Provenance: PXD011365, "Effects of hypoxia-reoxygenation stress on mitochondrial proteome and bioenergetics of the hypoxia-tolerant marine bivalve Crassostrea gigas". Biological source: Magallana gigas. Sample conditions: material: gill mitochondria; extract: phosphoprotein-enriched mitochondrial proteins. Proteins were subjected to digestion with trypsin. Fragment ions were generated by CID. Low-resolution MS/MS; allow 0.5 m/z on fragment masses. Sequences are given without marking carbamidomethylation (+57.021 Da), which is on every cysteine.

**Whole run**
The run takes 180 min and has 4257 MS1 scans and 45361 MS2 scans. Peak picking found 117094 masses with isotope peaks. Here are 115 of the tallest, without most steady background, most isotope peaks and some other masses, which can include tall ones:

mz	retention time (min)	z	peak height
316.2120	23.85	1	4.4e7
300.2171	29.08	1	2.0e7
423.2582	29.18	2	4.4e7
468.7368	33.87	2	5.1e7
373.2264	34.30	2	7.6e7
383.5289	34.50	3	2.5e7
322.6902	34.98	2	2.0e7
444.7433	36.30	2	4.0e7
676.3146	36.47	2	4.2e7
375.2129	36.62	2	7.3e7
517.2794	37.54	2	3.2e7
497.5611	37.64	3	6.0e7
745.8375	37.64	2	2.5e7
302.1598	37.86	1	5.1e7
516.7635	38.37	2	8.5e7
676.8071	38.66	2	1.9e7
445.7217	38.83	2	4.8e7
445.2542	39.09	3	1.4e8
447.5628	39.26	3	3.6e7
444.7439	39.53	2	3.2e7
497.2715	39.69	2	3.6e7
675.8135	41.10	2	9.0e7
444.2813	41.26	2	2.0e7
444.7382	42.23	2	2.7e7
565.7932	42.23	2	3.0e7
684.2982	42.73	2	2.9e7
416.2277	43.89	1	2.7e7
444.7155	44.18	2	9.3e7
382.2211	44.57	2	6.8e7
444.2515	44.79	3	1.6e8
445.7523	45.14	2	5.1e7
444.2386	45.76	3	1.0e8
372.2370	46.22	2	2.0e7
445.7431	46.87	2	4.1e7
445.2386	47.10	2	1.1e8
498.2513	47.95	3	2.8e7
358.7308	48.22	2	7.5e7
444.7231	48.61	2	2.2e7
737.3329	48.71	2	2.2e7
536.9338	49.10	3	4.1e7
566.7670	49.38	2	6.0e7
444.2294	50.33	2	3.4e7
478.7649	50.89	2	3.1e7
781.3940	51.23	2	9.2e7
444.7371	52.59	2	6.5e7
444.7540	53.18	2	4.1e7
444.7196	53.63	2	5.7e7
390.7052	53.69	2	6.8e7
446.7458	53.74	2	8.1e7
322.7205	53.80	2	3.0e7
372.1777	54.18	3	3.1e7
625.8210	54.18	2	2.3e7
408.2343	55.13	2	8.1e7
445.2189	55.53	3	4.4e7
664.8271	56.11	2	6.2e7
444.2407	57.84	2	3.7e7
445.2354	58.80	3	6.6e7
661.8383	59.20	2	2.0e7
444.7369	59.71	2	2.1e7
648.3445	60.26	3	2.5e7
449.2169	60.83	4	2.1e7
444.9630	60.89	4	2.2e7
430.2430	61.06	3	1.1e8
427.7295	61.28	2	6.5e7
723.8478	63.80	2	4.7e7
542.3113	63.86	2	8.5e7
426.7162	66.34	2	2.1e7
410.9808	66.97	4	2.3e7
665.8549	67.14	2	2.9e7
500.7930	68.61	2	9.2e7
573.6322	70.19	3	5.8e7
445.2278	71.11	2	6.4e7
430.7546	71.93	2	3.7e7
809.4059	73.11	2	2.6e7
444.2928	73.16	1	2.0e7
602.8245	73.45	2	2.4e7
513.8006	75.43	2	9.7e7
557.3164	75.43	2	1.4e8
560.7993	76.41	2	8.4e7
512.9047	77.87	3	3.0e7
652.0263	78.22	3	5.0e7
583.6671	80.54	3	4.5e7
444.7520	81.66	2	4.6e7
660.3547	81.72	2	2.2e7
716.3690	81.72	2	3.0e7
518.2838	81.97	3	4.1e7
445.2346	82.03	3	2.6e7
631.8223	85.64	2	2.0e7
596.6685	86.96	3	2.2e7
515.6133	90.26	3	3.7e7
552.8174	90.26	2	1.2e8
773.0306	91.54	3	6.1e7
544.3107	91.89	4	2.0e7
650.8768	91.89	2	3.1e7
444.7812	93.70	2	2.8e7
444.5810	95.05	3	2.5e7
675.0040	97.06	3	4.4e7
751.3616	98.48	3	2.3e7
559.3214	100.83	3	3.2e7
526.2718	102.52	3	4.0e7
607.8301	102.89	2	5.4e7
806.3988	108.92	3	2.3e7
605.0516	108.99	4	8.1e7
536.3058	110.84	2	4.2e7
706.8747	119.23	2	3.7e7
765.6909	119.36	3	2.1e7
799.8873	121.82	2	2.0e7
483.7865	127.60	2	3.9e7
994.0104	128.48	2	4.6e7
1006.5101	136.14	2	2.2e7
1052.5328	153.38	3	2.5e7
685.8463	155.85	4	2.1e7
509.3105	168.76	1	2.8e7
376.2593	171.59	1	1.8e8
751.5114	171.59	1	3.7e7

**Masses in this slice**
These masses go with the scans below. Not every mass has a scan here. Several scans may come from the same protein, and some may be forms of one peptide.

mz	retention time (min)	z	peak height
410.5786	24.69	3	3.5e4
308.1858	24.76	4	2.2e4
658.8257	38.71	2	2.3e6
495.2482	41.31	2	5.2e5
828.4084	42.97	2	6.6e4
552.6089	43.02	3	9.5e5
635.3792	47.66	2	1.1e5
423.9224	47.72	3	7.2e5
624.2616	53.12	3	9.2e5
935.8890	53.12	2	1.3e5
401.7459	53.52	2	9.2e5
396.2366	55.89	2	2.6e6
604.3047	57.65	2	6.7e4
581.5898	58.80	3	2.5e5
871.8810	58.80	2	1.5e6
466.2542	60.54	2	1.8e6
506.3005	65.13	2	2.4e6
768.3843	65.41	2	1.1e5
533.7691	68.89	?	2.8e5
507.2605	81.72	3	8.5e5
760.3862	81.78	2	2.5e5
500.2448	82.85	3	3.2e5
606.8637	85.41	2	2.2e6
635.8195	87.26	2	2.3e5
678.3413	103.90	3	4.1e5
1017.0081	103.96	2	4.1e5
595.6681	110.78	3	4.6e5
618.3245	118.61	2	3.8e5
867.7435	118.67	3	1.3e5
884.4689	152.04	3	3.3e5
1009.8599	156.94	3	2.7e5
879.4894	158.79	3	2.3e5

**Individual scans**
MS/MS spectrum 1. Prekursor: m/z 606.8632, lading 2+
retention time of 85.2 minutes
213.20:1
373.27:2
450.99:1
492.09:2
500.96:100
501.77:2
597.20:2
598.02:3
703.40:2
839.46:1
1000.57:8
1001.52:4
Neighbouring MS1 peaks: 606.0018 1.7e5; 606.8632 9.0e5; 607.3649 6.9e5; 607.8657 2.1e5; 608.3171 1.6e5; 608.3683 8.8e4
Putative peptide: VLPSITNEVLK
ID confidence: about even
Assignments: 213.20 b2, 500.96 y9^2+, 598.02 precursor-H2O^2+, 1000.57 y9, 1001.52 y9 13C

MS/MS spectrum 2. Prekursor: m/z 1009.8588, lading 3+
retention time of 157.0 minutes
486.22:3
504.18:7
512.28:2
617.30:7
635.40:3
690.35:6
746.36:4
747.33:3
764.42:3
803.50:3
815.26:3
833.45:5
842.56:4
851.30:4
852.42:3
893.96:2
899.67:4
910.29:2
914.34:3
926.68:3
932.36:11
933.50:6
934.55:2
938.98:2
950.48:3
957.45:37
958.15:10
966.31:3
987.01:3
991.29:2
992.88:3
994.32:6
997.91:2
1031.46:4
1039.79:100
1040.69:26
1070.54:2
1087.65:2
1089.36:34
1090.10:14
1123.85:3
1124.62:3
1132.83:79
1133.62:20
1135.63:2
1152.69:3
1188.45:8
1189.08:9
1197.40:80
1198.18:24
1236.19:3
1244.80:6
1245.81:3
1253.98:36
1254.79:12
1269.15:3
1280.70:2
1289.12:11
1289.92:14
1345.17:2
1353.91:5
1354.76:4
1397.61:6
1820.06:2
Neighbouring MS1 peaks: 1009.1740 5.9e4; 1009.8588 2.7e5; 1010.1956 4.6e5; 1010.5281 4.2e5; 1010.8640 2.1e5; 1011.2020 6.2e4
Putative peptide: SFSEALESVPLALAENSGFAPIHTLADIK
ID confidence: highly likely
Assignments: 617.30 b6-H2O, 635.40 b6, 746.36 b7-H2O, 764.42 b7, 842.56 y16^2+, 851.30 b8, 932.36 b9-H2O, 933.50 b9-H2O 13C, 950.48 b9, 1039.79 y20^2+, 1089.36 y21^2+, 1132.83 y22^2+, 1189.08 y23-NH3^2+, 1197.40 y23^2+, 1253.98 y24^2+, 1289.12 y25^2+, 1353.91 y26^2+

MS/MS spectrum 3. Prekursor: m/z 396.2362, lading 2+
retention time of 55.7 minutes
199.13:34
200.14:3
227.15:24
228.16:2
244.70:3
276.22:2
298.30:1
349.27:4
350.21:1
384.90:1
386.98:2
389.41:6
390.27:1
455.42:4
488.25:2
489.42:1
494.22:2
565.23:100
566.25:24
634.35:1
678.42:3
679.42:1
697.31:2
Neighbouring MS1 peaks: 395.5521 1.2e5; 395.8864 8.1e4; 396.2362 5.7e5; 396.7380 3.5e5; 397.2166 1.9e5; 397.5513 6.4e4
Putative peptide: LIAEAFK
ID confidence: highly likely
Assignments: 199.13 a2, 227.15 b2, 494.22 y4, 565.23 y5, 566.25 y5 13C, 678.42 y6, 679.42 y6 13C

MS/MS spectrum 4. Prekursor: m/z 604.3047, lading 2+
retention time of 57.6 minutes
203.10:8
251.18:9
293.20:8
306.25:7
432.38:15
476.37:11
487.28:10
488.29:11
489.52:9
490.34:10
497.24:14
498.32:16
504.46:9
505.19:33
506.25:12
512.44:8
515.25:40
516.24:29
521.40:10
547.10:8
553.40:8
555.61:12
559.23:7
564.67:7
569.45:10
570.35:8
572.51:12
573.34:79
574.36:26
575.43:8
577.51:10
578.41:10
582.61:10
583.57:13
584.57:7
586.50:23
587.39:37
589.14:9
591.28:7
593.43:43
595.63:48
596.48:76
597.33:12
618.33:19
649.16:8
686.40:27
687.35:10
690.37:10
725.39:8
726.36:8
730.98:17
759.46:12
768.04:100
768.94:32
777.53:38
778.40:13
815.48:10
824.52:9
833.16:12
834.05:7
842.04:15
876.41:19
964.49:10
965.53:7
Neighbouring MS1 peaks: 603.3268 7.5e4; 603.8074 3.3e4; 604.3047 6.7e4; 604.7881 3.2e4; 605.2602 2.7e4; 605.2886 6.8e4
Putative peptide: no peptide assigned

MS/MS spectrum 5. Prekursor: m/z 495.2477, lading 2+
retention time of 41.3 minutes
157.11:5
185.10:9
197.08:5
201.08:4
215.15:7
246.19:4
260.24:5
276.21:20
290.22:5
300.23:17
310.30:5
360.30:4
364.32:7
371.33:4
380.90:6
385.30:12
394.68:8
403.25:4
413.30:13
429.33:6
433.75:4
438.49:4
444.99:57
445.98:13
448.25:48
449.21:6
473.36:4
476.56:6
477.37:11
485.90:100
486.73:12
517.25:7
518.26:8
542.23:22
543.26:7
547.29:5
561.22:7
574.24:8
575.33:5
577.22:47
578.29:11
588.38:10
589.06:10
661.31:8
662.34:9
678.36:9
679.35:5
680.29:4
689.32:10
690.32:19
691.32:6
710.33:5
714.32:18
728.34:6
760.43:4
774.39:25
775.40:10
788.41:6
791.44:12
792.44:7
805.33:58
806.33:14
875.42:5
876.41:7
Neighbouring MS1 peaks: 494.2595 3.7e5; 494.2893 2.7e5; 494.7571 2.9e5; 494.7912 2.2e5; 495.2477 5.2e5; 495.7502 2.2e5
Putative peptide: LADLEGDTR
ID confidence: almost certain
Assignments: 185.10 b2, 276.21 y2, 300.23 b3, 403.25 y7^2+, 413.30 b4, 448.25 y4, 449.21 y4 13C, 485.90 precursor-H2O^2+, 542.23 b5, 543.26 b5 13C, 577.22 y5, 578.29 y5 13C, 690.32 y6, 691.32 y6 13C, 714.32 b7, 788.41 y7-NH3, 805.33 y7, 806.33 y7 13C, 876.41 y8

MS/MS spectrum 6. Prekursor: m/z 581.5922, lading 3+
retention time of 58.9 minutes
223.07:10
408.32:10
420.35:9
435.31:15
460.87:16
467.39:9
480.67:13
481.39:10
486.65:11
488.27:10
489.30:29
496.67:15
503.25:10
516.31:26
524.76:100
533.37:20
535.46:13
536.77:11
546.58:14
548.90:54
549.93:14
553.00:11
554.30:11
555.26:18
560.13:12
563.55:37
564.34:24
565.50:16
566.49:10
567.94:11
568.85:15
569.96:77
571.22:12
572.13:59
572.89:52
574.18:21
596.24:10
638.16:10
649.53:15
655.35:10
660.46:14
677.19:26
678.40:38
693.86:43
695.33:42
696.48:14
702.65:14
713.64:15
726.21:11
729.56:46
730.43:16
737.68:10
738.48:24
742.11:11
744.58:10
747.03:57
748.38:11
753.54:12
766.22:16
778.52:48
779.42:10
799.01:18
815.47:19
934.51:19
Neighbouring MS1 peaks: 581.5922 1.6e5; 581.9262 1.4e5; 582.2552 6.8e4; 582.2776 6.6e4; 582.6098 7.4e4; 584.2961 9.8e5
Putative peptide: SYTDEVAGNQEECIK
ID confidence: almost certain
Assignments: 223.07 a2, 420.35 y3, 460.87 y7^2+, 489.30 y8^2+, 524.76 y9^2+, 533.37 b10^2+, 574.18 y10^2+, 596.24 b5, 677.19 b6-H2O, 678.40 y5, 695.33 b6, 747.03 y13^2+, 766.22 b7, 799.01 b14^2+

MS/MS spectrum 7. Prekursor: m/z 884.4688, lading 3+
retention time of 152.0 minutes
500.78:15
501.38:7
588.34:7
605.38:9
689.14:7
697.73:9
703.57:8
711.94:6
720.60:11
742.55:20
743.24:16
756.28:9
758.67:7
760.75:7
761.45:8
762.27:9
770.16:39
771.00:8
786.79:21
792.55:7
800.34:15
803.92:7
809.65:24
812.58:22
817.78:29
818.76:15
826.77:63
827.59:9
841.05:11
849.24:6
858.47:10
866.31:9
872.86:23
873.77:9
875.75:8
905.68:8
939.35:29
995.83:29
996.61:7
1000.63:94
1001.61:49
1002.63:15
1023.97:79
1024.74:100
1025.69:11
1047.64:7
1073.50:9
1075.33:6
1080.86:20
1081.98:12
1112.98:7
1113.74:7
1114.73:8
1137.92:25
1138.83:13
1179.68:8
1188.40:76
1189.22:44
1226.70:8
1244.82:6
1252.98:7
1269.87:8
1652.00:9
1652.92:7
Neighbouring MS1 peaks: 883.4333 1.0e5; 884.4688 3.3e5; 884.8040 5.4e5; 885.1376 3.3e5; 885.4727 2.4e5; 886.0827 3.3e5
Putative peptide: IYTNLGLDYDDRVLPSITNEVLK
ID confidence: almost certain
Assignments: 500.78 y9^2+, 605.38 b5, 703.57 y6, 720.60 b12^2+, 742.55 y13^2+, 770.16 b13^2+, 792.55 y21^3+, 800.34 y14^2+, 826.77 b14^2+, 939.35 y16^2+, 995.83 y17^2+, 1000.63 y9, 1001.61 y9 13C, 1023.97 y18^2+, 1073.50 b19-H2O^2+, 1080.86 y19^2+, 1137.92 y20^2+, 1188.40 y21^2+, 1252.98 b22^2+, 1269.87 y22^2+, 1652.00 b14, 1652.92 b14 13C

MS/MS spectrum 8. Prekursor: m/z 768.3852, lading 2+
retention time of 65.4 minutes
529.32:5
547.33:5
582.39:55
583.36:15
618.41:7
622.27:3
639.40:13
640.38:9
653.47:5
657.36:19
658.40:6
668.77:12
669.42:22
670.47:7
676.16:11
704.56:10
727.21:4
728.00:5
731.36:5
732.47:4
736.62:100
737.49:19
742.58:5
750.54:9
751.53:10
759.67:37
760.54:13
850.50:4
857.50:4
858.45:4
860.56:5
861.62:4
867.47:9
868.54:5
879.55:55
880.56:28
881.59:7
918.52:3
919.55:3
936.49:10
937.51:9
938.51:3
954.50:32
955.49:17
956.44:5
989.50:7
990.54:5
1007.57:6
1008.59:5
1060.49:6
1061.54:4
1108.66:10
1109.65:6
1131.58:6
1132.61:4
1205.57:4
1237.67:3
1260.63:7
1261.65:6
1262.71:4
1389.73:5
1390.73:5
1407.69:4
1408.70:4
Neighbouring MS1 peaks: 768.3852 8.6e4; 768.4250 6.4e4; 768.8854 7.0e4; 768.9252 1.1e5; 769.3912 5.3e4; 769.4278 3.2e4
Putative peptide: KM(+15.99)EAAEEIATDLAK
ID confidence: highly likely
Assignments: 618.41 y6, 676.16 b6, 704.56 y13^2+, 731.36 y7, 759.67 precursor-H2O^2+, 860.56 y8, 918.52 b8, 1060.49 y10, 1061.54 y10 13C, 1131.58 y11, 1132.61 y11 13C, 1205.57 b11, 1260.63 y12, 1261.65 y12 13C, 1407.69 y13, 1408.70 y13 13C

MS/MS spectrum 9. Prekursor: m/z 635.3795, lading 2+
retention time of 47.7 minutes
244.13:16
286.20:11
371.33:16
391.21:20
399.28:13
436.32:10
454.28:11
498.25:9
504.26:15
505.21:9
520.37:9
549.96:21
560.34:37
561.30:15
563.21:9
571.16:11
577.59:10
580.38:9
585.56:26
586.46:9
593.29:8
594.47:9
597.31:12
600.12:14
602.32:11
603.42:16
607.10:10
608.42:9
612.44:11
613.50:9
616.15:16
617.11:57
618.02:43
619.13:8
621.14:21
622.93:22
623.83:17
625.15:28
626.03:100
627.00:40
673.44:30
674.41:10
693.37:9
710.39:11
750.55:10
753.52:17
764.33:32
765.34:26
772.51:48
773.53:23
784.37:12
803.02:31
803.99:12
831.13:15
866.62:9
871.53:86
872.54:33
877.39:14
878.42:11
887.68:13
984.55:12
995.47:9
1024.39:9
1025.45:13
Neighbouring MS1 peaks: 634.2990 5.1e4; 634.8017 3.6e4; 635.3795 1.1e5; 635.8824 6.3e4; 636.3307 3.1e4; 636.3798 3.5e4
Putative peptide: GNNIVVLGVEKK
ID confidence: almost certain
Assignments: 286.20 b3, 399.28 b4, 436.32 y8^2+, 498.25 b5, 549.96 y10^2+, 560.34 y5, 561.30 y5 13C, 580.38 b6-NH3, 597.31 b6, 607.10 y11^2+, 626.03 precursor-H2O^2+, 673.44 y6, 674.41 y6 13C, 693.37 b7-NH3, 710.39 b7, 772.51 y7, 773.53 y7 13C, 866.62 b9, 871.53 y8, 872.54 y8 13C, 984.55 y9, 995.47 b10

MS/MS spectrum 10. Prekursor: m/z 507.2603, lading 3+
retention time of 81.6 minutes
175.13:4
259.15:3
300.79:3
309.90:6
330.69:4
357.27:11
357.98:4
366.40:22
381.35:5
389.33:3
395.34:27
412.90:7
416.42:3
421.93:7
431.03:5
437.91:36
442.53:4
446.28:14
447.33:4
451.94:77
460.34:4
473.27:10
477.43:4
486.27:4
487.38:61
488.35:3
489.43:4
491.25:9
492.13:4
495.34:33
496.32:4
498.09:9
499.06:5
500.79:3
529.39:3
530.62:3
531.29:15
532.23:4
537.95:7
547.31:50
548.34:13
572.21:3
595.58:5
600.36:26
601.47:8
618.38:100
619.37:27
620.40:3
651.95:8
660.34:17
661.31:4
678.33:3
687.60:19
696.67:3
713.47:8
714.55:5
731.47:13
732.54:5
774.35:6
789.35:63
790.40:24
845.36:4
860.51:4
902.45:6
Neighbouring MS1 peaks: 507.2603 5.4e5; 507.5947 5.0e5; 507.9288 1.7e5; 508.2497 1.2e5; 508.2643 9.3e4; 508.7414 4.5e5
Against scan 8, the neutral mass is about 16.00 Da lighter. Recurring here: scan 8's y6, y7 and y8. Shifted by that mass: scan 8's b6 to 660.34, b8 to 902.45.
Putative peptide: KMEAAEEIATDLAK
ID confidence: almost certain
Assignments: 330.69 b6^2+, 357.27 y7-H2O^2+, 366.40 y7^2+, 389.33 b3, 395.34 b7^2+, 446.28 y4, 447.33 y4 13C, 451.94 b8^2+, 460.34 b4, 487.38 b9^2+, 495.34 y9^2+, 531.29 b5, 532.23 b5 13C, 537.95 b10^2+, 547.31 y5, 548.34 y5 13C, 600.36 y6-H2O, 601.47 y6-H2O 13C, 618.38 y6, 619.37 y6 13C, 651.95 b12^2+, 660.34 b6, 661.31 b6 13C, 687.60 b13^2+ or y13-H2O^2+, 713.47 y7-H2O, 731.47 y7, 732.54 y7 13C, 789.35 b7, 790.40 b7 13C, 860.51 y8, 902.45 b8

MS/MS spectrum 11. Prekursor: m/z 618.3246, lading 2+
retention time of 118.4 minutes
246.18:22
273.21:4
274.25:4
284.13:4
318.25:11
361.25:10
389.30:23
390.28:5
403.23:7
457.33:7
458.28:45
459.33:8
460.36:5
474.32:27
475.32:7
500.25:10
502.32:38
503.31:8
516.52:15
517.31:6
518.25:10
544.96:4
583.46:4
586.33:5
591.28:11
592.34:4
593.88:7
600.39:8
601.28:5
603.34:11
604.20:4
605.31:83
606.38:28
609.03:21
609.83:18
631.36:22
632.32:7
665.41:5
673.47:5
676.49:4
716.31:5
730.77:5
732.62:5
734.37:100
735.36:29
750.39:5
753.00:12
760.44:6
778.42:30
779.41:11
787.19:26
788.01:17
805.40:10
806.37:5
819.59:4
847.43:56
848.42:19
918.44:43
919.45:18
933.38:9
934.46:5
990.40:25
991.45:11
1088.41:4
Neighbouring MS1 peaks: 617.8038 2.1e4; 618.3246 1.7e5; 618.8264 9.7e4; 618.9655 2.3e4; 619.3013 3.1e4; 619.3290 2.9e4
Putative peptide: FGIALEFPDAR
ID confidence: almost certain
Assignments: 246.18 y2, 318.25 b3, 361.25 y3 or a4, 389.30 b4, 390.28 b4 13C, 458.28 y4, 459.33 y4 13C, 474.32 a5, 502.32 b5, 503.31 b5 13C, 516.52 y9^2+, 544.96 y10^2+, 603.34 a6, 605.31 y5, 606.38 y5 13C, 631.36 b6, 632.32 b6 13C, 716.31 y6-H2O, 734.37 y6, 735.36 y6 13C, 750.39 a7, 760.44 b7-H2O, 778.42 b7, 779.41 b7 13C, 847.43 y7, 848.42 y7 13C, 918.44 y8, 919.45 y8 13C, 990.40 b9, 991.45 b9 13C

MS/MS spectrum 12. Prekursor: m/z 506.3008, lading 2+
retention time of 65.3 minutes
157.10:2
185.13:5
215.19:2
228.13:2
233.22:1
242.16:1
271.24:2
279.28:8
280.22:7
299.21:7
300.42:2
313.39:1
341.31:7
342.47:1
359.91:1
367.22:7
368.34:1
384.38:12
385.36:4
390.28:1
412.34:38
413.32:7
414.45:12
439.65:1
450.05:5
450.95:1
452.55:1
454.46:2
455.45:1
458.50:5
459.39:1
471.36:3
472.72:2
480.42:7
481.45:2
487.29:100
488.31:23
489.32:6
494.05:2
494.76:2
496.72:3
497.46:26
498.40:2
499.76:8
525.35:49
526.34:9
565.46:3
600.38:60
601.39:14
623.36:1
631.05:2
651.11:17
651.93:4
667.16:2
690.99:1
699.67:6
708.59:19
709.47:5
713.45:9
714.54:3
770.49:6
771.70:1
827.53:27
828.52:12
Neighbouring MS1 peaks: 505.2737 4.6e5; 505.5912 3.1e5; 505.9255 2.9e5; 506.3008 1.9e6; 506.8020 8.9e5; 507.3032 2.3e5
Putative peptide: LAGGLLPTGGR
ID confidence: almost certain
Assignments: 185.13 b2, 299.21 b4, 390.28 y4, 412.34 b5, 413.32 b5 13C, 414.45 y9^2+, 487.29 y5, 488.31 y5 13C, 497.46 precursor-H2O^2+, 525.35 b6, 526.34 b6 13C, 600.38 y6, 601.39 y6 13C, 713.45 y7, 714.54 y7 13C, 770.49 y8, 827.53 y9, 828.52 y9 13C

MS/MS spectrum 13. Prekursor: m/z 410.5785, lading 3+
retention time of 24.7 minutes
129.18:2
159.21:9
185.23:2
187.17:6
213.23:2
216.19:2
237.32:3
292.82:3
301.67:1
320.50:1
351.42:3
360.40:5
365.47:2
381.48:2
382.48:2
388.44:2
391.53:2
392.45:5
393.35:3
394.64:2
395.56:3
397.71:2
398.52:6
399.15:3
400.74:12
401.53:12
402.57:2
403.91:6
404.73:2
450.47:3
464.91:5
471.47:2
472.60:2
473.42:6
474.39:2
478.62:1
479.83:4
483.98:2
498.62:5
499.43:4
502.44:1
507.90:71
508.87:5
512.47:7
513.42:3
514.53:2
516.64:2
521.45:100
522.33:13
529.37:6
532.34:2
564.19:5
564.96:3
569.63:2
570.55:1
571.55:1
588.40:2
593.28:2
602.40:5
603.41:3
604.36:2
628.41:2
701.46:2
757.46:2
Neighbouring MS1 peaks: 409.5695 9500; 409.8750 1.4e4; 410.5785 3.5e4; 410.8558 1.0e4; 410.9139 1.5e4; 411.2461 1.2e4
Putative peptide: SKDVVVEIGRK
ID confidence: almost certain
Assignments: 216.19 b2, 351.42 y6^2+, 360.40 y3, 400.74 y7^2+, 450.47 y8^2+, 473.42 y4, 474.39 y4 13C, 507.90 y9^2+, 529.37 b5, 602.40 y5, 757.46 b7

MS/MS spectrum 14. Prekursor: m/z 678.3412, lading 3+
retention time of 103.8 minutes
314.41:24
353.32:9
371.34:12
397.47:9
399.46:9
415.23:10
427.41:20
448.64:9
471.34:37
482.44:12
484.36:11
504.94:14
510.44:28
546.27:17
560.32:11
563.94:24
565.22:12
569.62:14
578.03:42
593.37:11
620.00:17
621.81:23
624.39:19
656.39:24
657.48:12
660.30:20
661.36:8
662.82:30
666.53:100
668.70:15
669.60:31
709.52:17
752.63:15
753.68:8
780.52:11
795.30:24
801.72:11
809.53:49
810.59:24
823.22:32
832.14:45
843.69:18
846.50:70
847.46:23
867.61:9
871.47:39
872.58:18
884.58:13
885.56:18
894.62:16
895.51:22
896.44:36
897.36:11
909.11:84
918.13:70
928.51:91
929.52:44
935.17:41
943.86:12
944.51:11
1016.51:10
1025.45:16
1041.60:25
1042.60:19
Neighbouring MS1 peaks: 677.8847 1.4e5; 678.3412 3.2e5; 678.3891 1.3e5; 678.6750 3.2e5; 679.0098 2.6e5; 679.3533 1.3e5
Putative peptide: VVTAPQIADLETDSDMTVK
ID confidence: almost certain
Assignments: 371.34 b4, 448.64 b9^2+ or y8^2+, 569.62 b11^2+ or y10^2+, 593.37 y5, 620.00 b12^2+, 662.82 y12^2+, 709.52 b7, 780.52 b8, 795.30 y7, 832.14 y15^2+, 867.61 y16^2+, 894.62 b17^2+, 895.51 b9, 896.44 y8, 897.36 y8 13C, 918.13 y17^2+, 935.17 b18-H2O^2+, 943.86 b18^2+, 1025.45 y9

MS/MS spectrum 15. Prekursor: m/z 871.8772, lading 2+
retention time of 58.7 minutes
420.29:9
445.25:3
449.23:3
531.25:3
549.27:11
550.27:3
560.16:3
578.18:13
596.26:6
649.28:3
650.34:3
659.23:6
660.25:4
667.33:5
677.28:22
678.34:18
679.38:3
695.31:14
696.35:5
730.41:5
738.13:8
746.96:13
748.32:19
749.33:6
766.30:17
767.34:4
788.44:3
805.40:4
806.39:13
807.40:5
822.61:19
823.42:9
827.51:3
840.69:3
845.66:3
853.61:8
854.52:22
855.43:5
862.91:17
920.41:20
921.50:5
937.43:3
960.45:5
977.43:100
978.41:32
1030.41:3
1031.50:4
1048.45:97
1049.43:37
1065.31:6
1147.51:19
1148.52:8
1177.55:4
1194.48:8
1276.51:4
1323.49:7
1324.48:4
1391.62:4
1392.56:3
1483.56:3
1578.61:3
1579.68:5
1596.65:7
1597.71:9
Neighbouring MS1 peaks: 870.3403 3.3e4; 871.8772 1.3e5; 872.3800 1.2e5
Same neutral mass as scan 6, in a different charge state and at about the same time. Recurring here: scan 6's b5, b6, b7, y3, y5 and y13^2+.
Putative peptide: SYTDEVAGNQEECIK
ID confidence: almost certain
Assignments: 420.29 y3, 449.23 b4-H2O, 531.25 y4-H2O, 549.27 y4, 550.27 y4 13C, 578.18 b5-H2O, 596.26 b5, 667.33 a6, 677.28 b6-H2O, 678.34 y5, 679.38 y5 13C, 695.31 b6, 746.96 y13^2+, 748.32 b7-H2O, 766.30 b7, 767.34 b7 13C, 788.44 y6-H2O, 805.40 b8-H2O, 806.39 y6, 807.40 y6 13C, 862.91 precursor-H2O^2+, 920.41 y7, 921.50 y7 13C, 937.43 b9, 960.45 y8-NH3, 977.43 y8, 978.41 y8 13C, 1030.41 y9-H2O, 1031.50 y9-NH3, 1048.45 y9, 1049.43 y9 13C, 1065.31 b10, 1147.51 y10, 1148.52 y10 13C, 1177.55 b11-NH3, 1194.48 b11, 1276.51 y11, 1323.49 b12, 1324.48 b12 13C, 1391.62 y12, 1392.56 y12 13C, 1483.56 b13, 1578.61 b14-H2O, 1579.68 b14-NH3, 1596.65 b14, 1597.71 b14 13C

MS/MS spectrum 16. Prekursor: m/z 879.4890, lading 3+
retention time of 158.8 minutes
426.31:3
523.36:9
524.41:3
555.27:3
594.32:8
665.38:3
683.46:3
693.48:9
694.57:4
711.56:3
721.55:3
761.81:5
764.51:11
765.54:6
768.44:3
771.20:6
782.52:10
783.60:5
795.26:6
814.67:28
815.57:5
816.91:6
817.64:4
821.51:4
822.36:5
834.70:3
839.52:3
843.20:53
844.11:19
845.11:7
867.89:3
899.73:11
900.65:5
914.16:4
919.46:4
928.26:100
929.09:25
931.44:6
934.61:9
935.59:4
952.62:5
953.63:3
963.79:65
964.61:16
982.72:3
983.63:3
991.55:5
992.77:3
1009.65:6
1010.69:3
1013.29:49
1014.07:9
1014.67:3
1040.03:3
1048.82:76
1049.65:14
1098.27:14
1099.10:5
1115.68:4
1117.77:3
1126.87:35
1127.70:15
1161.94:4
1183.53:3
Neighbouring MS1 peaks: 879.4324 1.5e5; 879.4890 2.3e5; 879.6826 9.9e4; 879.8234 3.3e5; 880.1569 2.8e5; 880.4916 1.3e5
Putative peptide: LGTLGVAVAGLGSVVNLALYNVEGGHR
ID confidence: almost certain
Assignments: 426.31 y4, 523.36 b6-H2O, 524.41 b6-H2O 13C, 555.27 y5, 594.32 b7-H2O or y17-H2O^3+, 693.48 b8-H2O or y21-H2O^3+, 711.56 b8, 721.55 y13^2+, 764.51 b9-H2O, 765.54 b9-H2O 13C, 768.44 y7, 782.52 b9, 783.60 b9 13C, 814.67 y15^2+, 821.51 b10-H2O, 839.52 b10, 843.20 y16^2+, 899.73 y17^2+, 928.26 y18^2+, 931.44 y8, 934.61 b11-H2O, 935.59 b11-H2O 13C, 952.62 b11, 953.63 b11 13C, 963.79 y19^2+, 991.55 b12-H2O, 1009.65 b12, 1010.69 b12 13C, 1013.29 y20^2+, 1048.82 y21^2+, 1098.27 y22^2+, 1115.68 y10, 1126.87 y23^2+

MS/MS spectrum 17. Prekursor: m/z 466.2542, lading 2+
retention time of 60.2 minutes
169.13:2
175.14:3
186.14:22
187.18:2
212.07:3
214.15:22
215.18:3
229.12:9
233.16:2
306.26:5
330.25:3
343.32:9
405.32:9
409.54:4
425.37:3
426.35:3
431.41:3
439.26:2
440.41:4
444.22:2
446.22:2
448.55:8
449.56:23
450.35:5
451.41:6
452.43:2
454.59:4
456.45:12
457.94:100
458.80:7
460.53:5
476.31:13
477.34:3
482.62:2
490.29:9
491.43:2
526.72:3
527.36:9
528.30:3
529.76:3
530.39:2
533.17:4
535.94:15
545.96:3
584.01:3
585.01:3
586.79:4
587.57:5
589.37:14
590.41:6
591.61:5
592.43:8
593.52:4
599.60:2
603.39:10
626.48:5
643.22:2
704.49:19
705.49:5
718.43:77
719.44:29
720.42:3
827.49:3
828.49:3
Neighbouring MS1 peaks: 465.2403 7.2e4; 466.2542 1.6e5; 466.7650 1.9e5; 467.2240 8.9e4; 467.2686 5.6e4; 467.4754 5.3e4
Putative peptide: NVELAVMR
ID confidence: almost certain
Assignments: 175.14 y1, 186.14 a2, 214.15 b2, 306.26 y2, 343.32 b3, 405.32 y3, 439.26 b4-NH3, 456.45 b4, 476.31 y4, 477.34 y4 13C, 527.36 b5, 528.30 b5 13C, 589.37 y5, 590.41 y5 13C, 626.48 b6, 718.43 y6, 719.44 y6 13C

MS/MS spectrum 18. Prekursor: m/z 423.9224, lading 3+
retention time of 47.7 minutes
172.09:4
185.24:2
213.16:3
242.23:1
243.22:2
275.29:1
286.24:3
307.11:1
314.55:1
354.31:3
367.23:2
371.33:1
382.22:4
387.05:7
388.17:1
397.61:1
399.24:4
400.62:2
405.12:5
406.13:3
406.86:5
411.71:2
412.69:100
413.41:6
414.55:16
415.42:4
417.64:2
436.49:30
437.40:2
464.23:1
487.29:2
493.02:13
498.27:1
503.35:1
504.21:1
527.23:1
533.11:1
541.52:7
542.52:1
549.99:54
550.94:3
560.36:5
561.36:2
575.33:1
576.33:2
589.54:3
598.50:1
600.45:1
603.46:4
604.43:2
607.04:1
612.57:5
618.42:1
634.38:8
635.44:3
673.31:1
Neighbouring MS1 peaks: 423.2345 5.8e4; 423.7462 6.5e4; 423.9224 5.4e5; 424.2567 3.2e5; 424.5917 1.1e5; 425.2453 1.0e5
The same neutral mass as scan 9, in a different charge state and at about the same time. Shared peaks include scan 9's b3, b4, y5, y8^2+ and y10^2+.
Putative peptide: GNNIVVLGVEKK
ID confidence: almost certain
Assignments: 172.09 b2, 286.24 b3, 382.22 b4-NH3, 399.24 b4, 436.49 y8^2+, 493.02 y9^2+, 549.99 y10^2+, 560.36 y5, 561.36 y5 13C

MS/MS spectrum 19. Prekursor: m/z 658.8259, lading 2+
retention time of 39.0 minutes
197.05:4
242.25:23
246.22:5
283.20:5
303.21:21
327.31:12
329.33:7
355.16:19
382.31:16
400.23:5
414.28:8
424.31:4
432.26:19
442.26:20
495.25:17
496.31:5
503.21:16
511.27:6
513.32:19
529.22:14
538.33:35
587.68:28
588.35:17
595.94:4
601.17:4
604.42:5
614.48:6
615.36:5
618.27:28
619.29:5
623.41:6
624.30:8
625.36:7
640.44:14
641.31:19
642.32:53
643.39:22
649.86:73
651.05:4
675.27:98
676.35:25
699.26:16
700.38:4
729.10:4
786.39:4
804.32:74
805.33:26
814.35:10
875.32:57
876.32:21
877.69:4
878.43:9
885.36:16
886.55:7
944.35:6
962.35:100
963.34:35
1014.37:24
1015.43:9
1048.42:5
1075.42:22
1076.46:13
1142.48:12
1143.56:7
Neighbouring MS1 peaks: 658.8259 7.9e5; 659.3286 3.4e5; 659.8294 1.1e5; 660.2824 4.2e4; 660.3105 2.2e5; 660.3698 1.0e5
Putative peptide: AAVISAEGDAEGAR
ID confidence: almost certain
Assignments: 242.25 b3, 246.22 y2, 303.21 y3, 327.31 a4, 355.16 b4, 414.28 a5, 424.31 b5-H2O, 432.26 y4, 442.26 b5, 495.25 b6-H2O, 496.31 b6-H2O 13C, 503.21 y5, 513.32 b6, 529.22 y11-H2O^2+, 538.33 y11^2+, 587.68 y12^2+, 601.17 y6-NH3, 618.27 y6, 619.29 y6 13C, 623.41 y13^2+, 624.30 b7-H2O, 642.32 b7, 643.39 b7 13C, 649.86 precursor-H2O^2+, 675.27 y7, 676.35 y7 13C, 699.26 b8, 700.38 b8 13C, 804.32 y8, 805.33 y8 13C, 814.35 b9, 875.32 y9, 876.32 y9 13C, 885.36 b10, 886.55 b10 13C, 944.35 y10-H2O, 962.35 y10, 963.34 y10 13C, 1014.37 b11, 1015.43 b11 13C, 1075.42 y11, 1076.46 y11 13C, 1142.48 b13, 1143.56 b13 13C

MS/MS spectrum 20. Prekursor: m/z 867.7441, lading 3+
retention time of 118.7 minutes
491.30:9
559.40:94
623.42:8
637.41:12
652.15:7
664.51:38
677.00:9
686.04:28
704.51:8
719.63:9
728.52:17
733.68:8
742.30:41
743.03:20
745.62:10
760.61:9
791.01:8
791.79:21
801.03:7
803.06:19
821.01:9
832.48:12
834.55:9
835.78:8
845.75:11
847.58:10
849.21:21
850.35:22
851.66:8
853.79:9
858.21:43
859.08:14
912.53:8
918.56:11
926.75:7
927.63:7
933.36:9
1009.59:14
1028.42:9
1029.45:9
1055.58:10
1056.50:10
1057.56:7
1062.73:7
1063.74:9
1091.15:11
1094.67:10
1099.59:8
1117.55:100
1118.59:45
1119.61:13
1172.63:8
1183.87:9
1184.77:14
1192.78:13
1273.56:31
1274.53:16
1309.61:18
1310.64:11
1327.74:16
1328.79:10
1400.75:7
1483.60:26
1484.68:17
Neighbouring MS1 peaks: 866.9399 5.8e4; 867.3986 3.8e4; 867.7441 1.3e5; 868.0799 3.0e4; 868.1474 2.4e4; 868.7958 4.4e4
Putative peptide: KDLMCEFEGYPIPSSQQVAWSK picked at isotope +1
ID confidence: almost certain
Assignments: 491.30 y4, 559.40 y10^2+, 637.41 b10^2+, 664.51 y12^2+, 677.00 b11-H2O^2+, 686.04 b11^2+, 742.30 b12^2+, 791.01 b13^2+, 834.55 b14^2+, 912.53 y16^2+, 933.36 y8, 1055.58 b18^2+, 1091.15 b19^2+, 1099.59 y10-H2O, 1117.55 y10, 1118.59 y10 13C, 1273.56 b10, 1274.53 b10 13C, 1327.74 y12, 1328.79 y12 13C, 1483.60 b12, 1484.68 b12 13C

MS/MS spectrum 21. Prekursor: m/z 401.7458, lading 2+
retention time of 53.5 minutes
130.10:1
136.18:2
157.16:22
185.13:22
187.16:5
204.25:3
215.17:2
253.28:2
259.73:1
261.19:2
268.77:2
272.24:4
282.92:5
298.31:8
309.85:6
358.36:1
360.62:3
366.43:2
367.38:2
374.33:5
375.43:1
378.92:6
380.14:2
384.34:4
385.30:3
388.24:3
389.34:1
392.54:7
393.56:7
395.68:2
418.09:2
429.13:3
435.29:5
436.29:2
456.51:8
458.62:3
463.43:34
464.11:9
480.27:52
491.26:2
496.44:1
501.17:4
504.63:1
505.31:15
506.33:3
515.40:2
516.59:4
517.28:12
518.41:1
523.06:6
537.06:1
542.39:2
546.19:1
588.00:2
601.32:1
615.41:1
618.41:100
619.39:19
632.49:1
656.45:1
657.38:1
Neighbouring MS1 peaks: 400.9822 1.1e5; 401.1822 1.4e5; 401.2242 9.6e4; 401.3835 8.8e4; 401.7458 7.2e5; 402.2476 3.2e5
Putative peptide: AIIMLNK
ID confidence: almost certain
Assignments: 157.16 a2, 185.13 b2, 253.28 y4^2+, 298.31 b3, 309.85 y5^2+, 374.33 y3, 375.43 y3 13C, 505.31 y4, 506.33 y4 13C, 542.39 b5, 618.41 y5, 619.39 y5 13C

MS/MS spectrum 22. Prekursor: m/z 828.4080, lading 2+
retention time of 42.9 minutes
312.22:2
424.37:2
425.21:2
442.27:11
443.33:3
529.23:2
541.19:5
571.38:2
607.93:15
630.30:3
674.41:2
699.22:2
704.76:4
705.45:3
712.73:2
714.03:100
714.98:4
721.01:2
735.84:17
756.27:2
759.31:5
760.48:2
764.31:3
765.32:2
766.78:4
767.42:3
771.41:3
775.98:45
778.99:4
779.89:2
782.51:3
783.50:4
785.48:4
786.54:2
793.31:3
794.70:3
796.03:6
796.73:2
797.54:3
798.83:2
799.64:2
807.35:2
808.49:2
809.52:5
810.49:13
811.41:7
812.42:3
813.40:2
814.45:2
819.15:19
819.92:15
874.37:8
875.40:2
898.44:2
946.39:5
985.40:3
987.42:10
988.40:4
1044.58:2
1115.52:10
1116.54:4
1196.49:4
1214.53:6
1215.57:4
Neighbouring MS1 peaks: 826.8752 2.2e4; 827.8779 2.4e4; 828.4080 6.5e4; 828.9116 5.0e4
Putative peptide: NDPDVKIDETSPPTK
ID confidence: almost certain
Assignments: 442.27 y4, 443.33 y4 13C, 529.23 y5, 541.19 b5, 607.93 y11^2+ or b11^2+, 630.30 y6, 714.03 y13^2+, 759.31 y7, 760.48 y7 13C, 764.31 b7-H2O, 771.41 y14^2+, 782.51 b7, 819.15 precursor-H2O^2+, 874.37 y8, 875.40 y8 13C, 987.42 y9, 988.40 y9 13C, 1115.52 y10, 1116.54 y10 13C, 1196.49 b11-H2O

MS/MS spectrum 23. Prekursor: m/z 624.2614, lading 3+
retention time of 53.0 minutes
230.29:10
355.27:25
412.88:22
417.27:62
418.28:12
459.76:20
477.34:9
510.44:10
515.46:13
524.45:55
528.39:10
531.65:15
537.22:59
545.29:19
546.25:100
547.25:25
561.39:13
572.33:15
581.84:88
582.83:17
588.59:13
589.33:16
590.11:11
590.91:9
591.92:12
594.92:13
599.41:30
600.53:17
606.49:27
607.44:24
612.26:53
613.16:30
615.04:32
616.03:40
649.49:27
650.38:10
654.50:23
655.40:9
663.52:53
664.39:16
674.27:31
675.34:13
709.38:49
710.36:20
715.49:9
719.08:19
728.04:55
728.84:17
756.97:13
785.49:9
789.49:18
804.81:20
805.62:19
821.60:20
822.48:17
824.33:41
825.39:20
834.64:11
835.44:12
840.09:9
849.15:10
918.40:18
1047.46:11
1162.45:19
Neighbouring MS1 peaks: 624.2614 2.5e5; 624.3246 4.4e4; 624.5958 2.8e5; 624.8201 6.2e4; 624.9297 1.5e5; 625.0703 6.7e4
Putative peptide: TKEWEDEEDYENQR
ID confidence: almost certain
Assignments: 355.27 y5^2+, 412.88 y6^2+, 417.27 y3, 418.28 y3 13C, 459.76 b7^2+, 477.34 y7^2+, 524.45 b8^2+, 545.29 b4, 546.25 y4, 547.25 y4 13C, 581.84 b9^2+, 599.41 y9^2+, 663.52 b10^2+ or y10^2+, 674.27 b5, 675.34 b5 13C, 709.38 y5, 710.36 y5 13C, 728.04 b11^2+, 756.97 y11^2+, 821.60 y12^2+, 824.33 y6, 825.39 y6 13C, 849.15 b13^2+, 918.40 b7, 1047.46 b8, 1162.45 b9

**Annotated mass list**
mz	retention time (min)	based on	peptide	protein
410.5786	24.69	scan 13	SKDVVVEIGRK	Nuclear migration protein nudC (A0A8W8JP01)
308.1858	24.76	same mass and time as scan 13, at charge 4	SKDVVVEIGRK	Nuclear migration protein nudC (A0A8W8JP01)
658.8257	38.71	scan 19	AAVISAEGDAEGAR	Prohibitin (A0A8W8L3N4)
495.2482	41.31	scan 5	LADLEGDTR	Nuclear migration protein nudC (A0A8W8JP01)
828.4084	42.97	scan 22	NDPDVKIDETSPPTK	Ig-like domain-containing protein (A0A8W8KSR3)
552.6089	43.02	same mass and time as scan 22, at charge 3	NDPDVKIDETSPPTK	Ig-like domain-containing protein (A0A8W8KSR3)
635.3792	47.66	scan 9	GNNIVVLGVEKK	Proteasome subunit alpha type (A0A8W8JYP9)
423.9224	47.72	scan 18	GNNIVVLGVEKK	Proteasome subunit alpha type (A0A8W8JYP9)
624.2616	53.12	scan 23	TKEWEDEEDYENQR	protein-tyrosine-phosphatase (K1RCK0)
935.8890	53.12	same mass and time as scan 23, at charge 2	TKEWEDEEDYENQR	protein-tyrosine-phosphatase (K1RCK0)
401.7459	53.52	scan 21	AIIMLNK	protein-tyrosine-phosphatase (K1RCK0)
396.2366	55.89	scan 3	LIAEAFK	Prohibitin (A0A8W8L3N4)
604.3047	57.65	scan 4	unknown	-
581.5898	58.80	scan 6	SYTDEVAGNQEECIK	Proteasome subunit alpha type (A0A8W8JYP9)
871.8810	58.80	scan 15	SYTDEVAGNQEECIK	Proteasome subunit alpha type (A0A8W8JYP9)
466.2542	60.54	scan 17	NVELAVMR	Proteasome subunit alpha type (A0A8W8JYP9)
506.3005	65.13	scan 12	LAGGLLPTGGR	Ig-like domain-containing protein (A0A8W8KSR3)
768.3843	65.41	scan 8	KM(+15.99)EAAEEIATDLAK	Prohibitin (A0A8W8L3N4)
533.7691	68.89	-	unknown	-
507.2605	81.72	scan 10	KMEAAEEIATDLAK	Prohibitin (A0A8W8L3N4)
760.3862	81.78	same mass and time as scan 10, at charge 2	KMEAAEEIATDLAK	Prohibitin (A0A8W8L3N4)
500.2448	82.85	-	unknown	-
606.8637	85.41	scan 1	VLPSITNEVLK (uncertain)	Prohibitin (A0A8W8L3N4), if the peptide is right
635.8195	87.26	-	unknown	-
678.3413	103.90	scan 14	VVTAPQIADLETDSDMTVK	Ig-like domain-containing protein (A0A8W8KSR3)
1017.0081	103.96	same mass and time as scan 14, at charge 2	VVTAPQIADLETDSDMTVK	Ig-like domain-containing protein (A0A8W8KSR3)
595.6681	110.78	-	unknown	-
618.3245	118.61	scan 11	FGIALEFPDAR	Tropomodulin (A0A8W8NUX9)
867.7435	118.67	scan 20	KDLMCEFEGYPIPSSQQVAWSK picked at isotope +1	Ig-like domain-containing protein (A0A8W8KSR3)
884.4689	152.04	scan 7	IYTNLGLDYDDRVLPSITNEVLK	Prohibitin (A0A8W8L3N4)
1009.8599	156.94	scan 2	SFSEALESVPLALAENSGFAPIHTLADIK	T-complex protein 1 subunit epsilon (A0A8W8MZP4)
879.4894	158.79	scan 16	LGTLGVAVAGLGSVVNLALYNVEGGHR	Prohibitin (A0A8W8L3N4)

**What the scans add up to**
- Scans 3, 7, 8, 10, 16 and 19: 5 peptides of Prohibitin (A0A8W8L3N4, Magallana gigas). These scans cover residues 8-34, 105-127, 208-228 and 239-252 of its 271 residues. Scan 1 may belong here too.
- Scans 5 and 13: 2 peptides of Nuclear migration protein nudC (A0A8W8JP01, Magallana gigas). These scans cover residues 202-212 and 283-291 of its 338 residues.
- Scans 6, 9, 15, 17 and 18: 3 peptides of Proteasome subunit alpha type (A0A8W8JYP9, Magallana gigas). These scans cover residues 39-50, 177-191 and 207-214 of its 249 residues.
- Scans 12, 14, 20 and 22: 4 peptides of Ig-like domain-containing protein (A0A8W8KSR3, Magallana gigas). These scans cover residues 17-31, 135-153, 177-187 and 247-268 of its 364 residues.
- Scans 21 and 23: 2 peptides of protein-tyrosine-phosphatase (CGI_10025668, K1RCK0, Magallana gigas). These scans cover residues 112-118 and 344-357 of its 443 residues.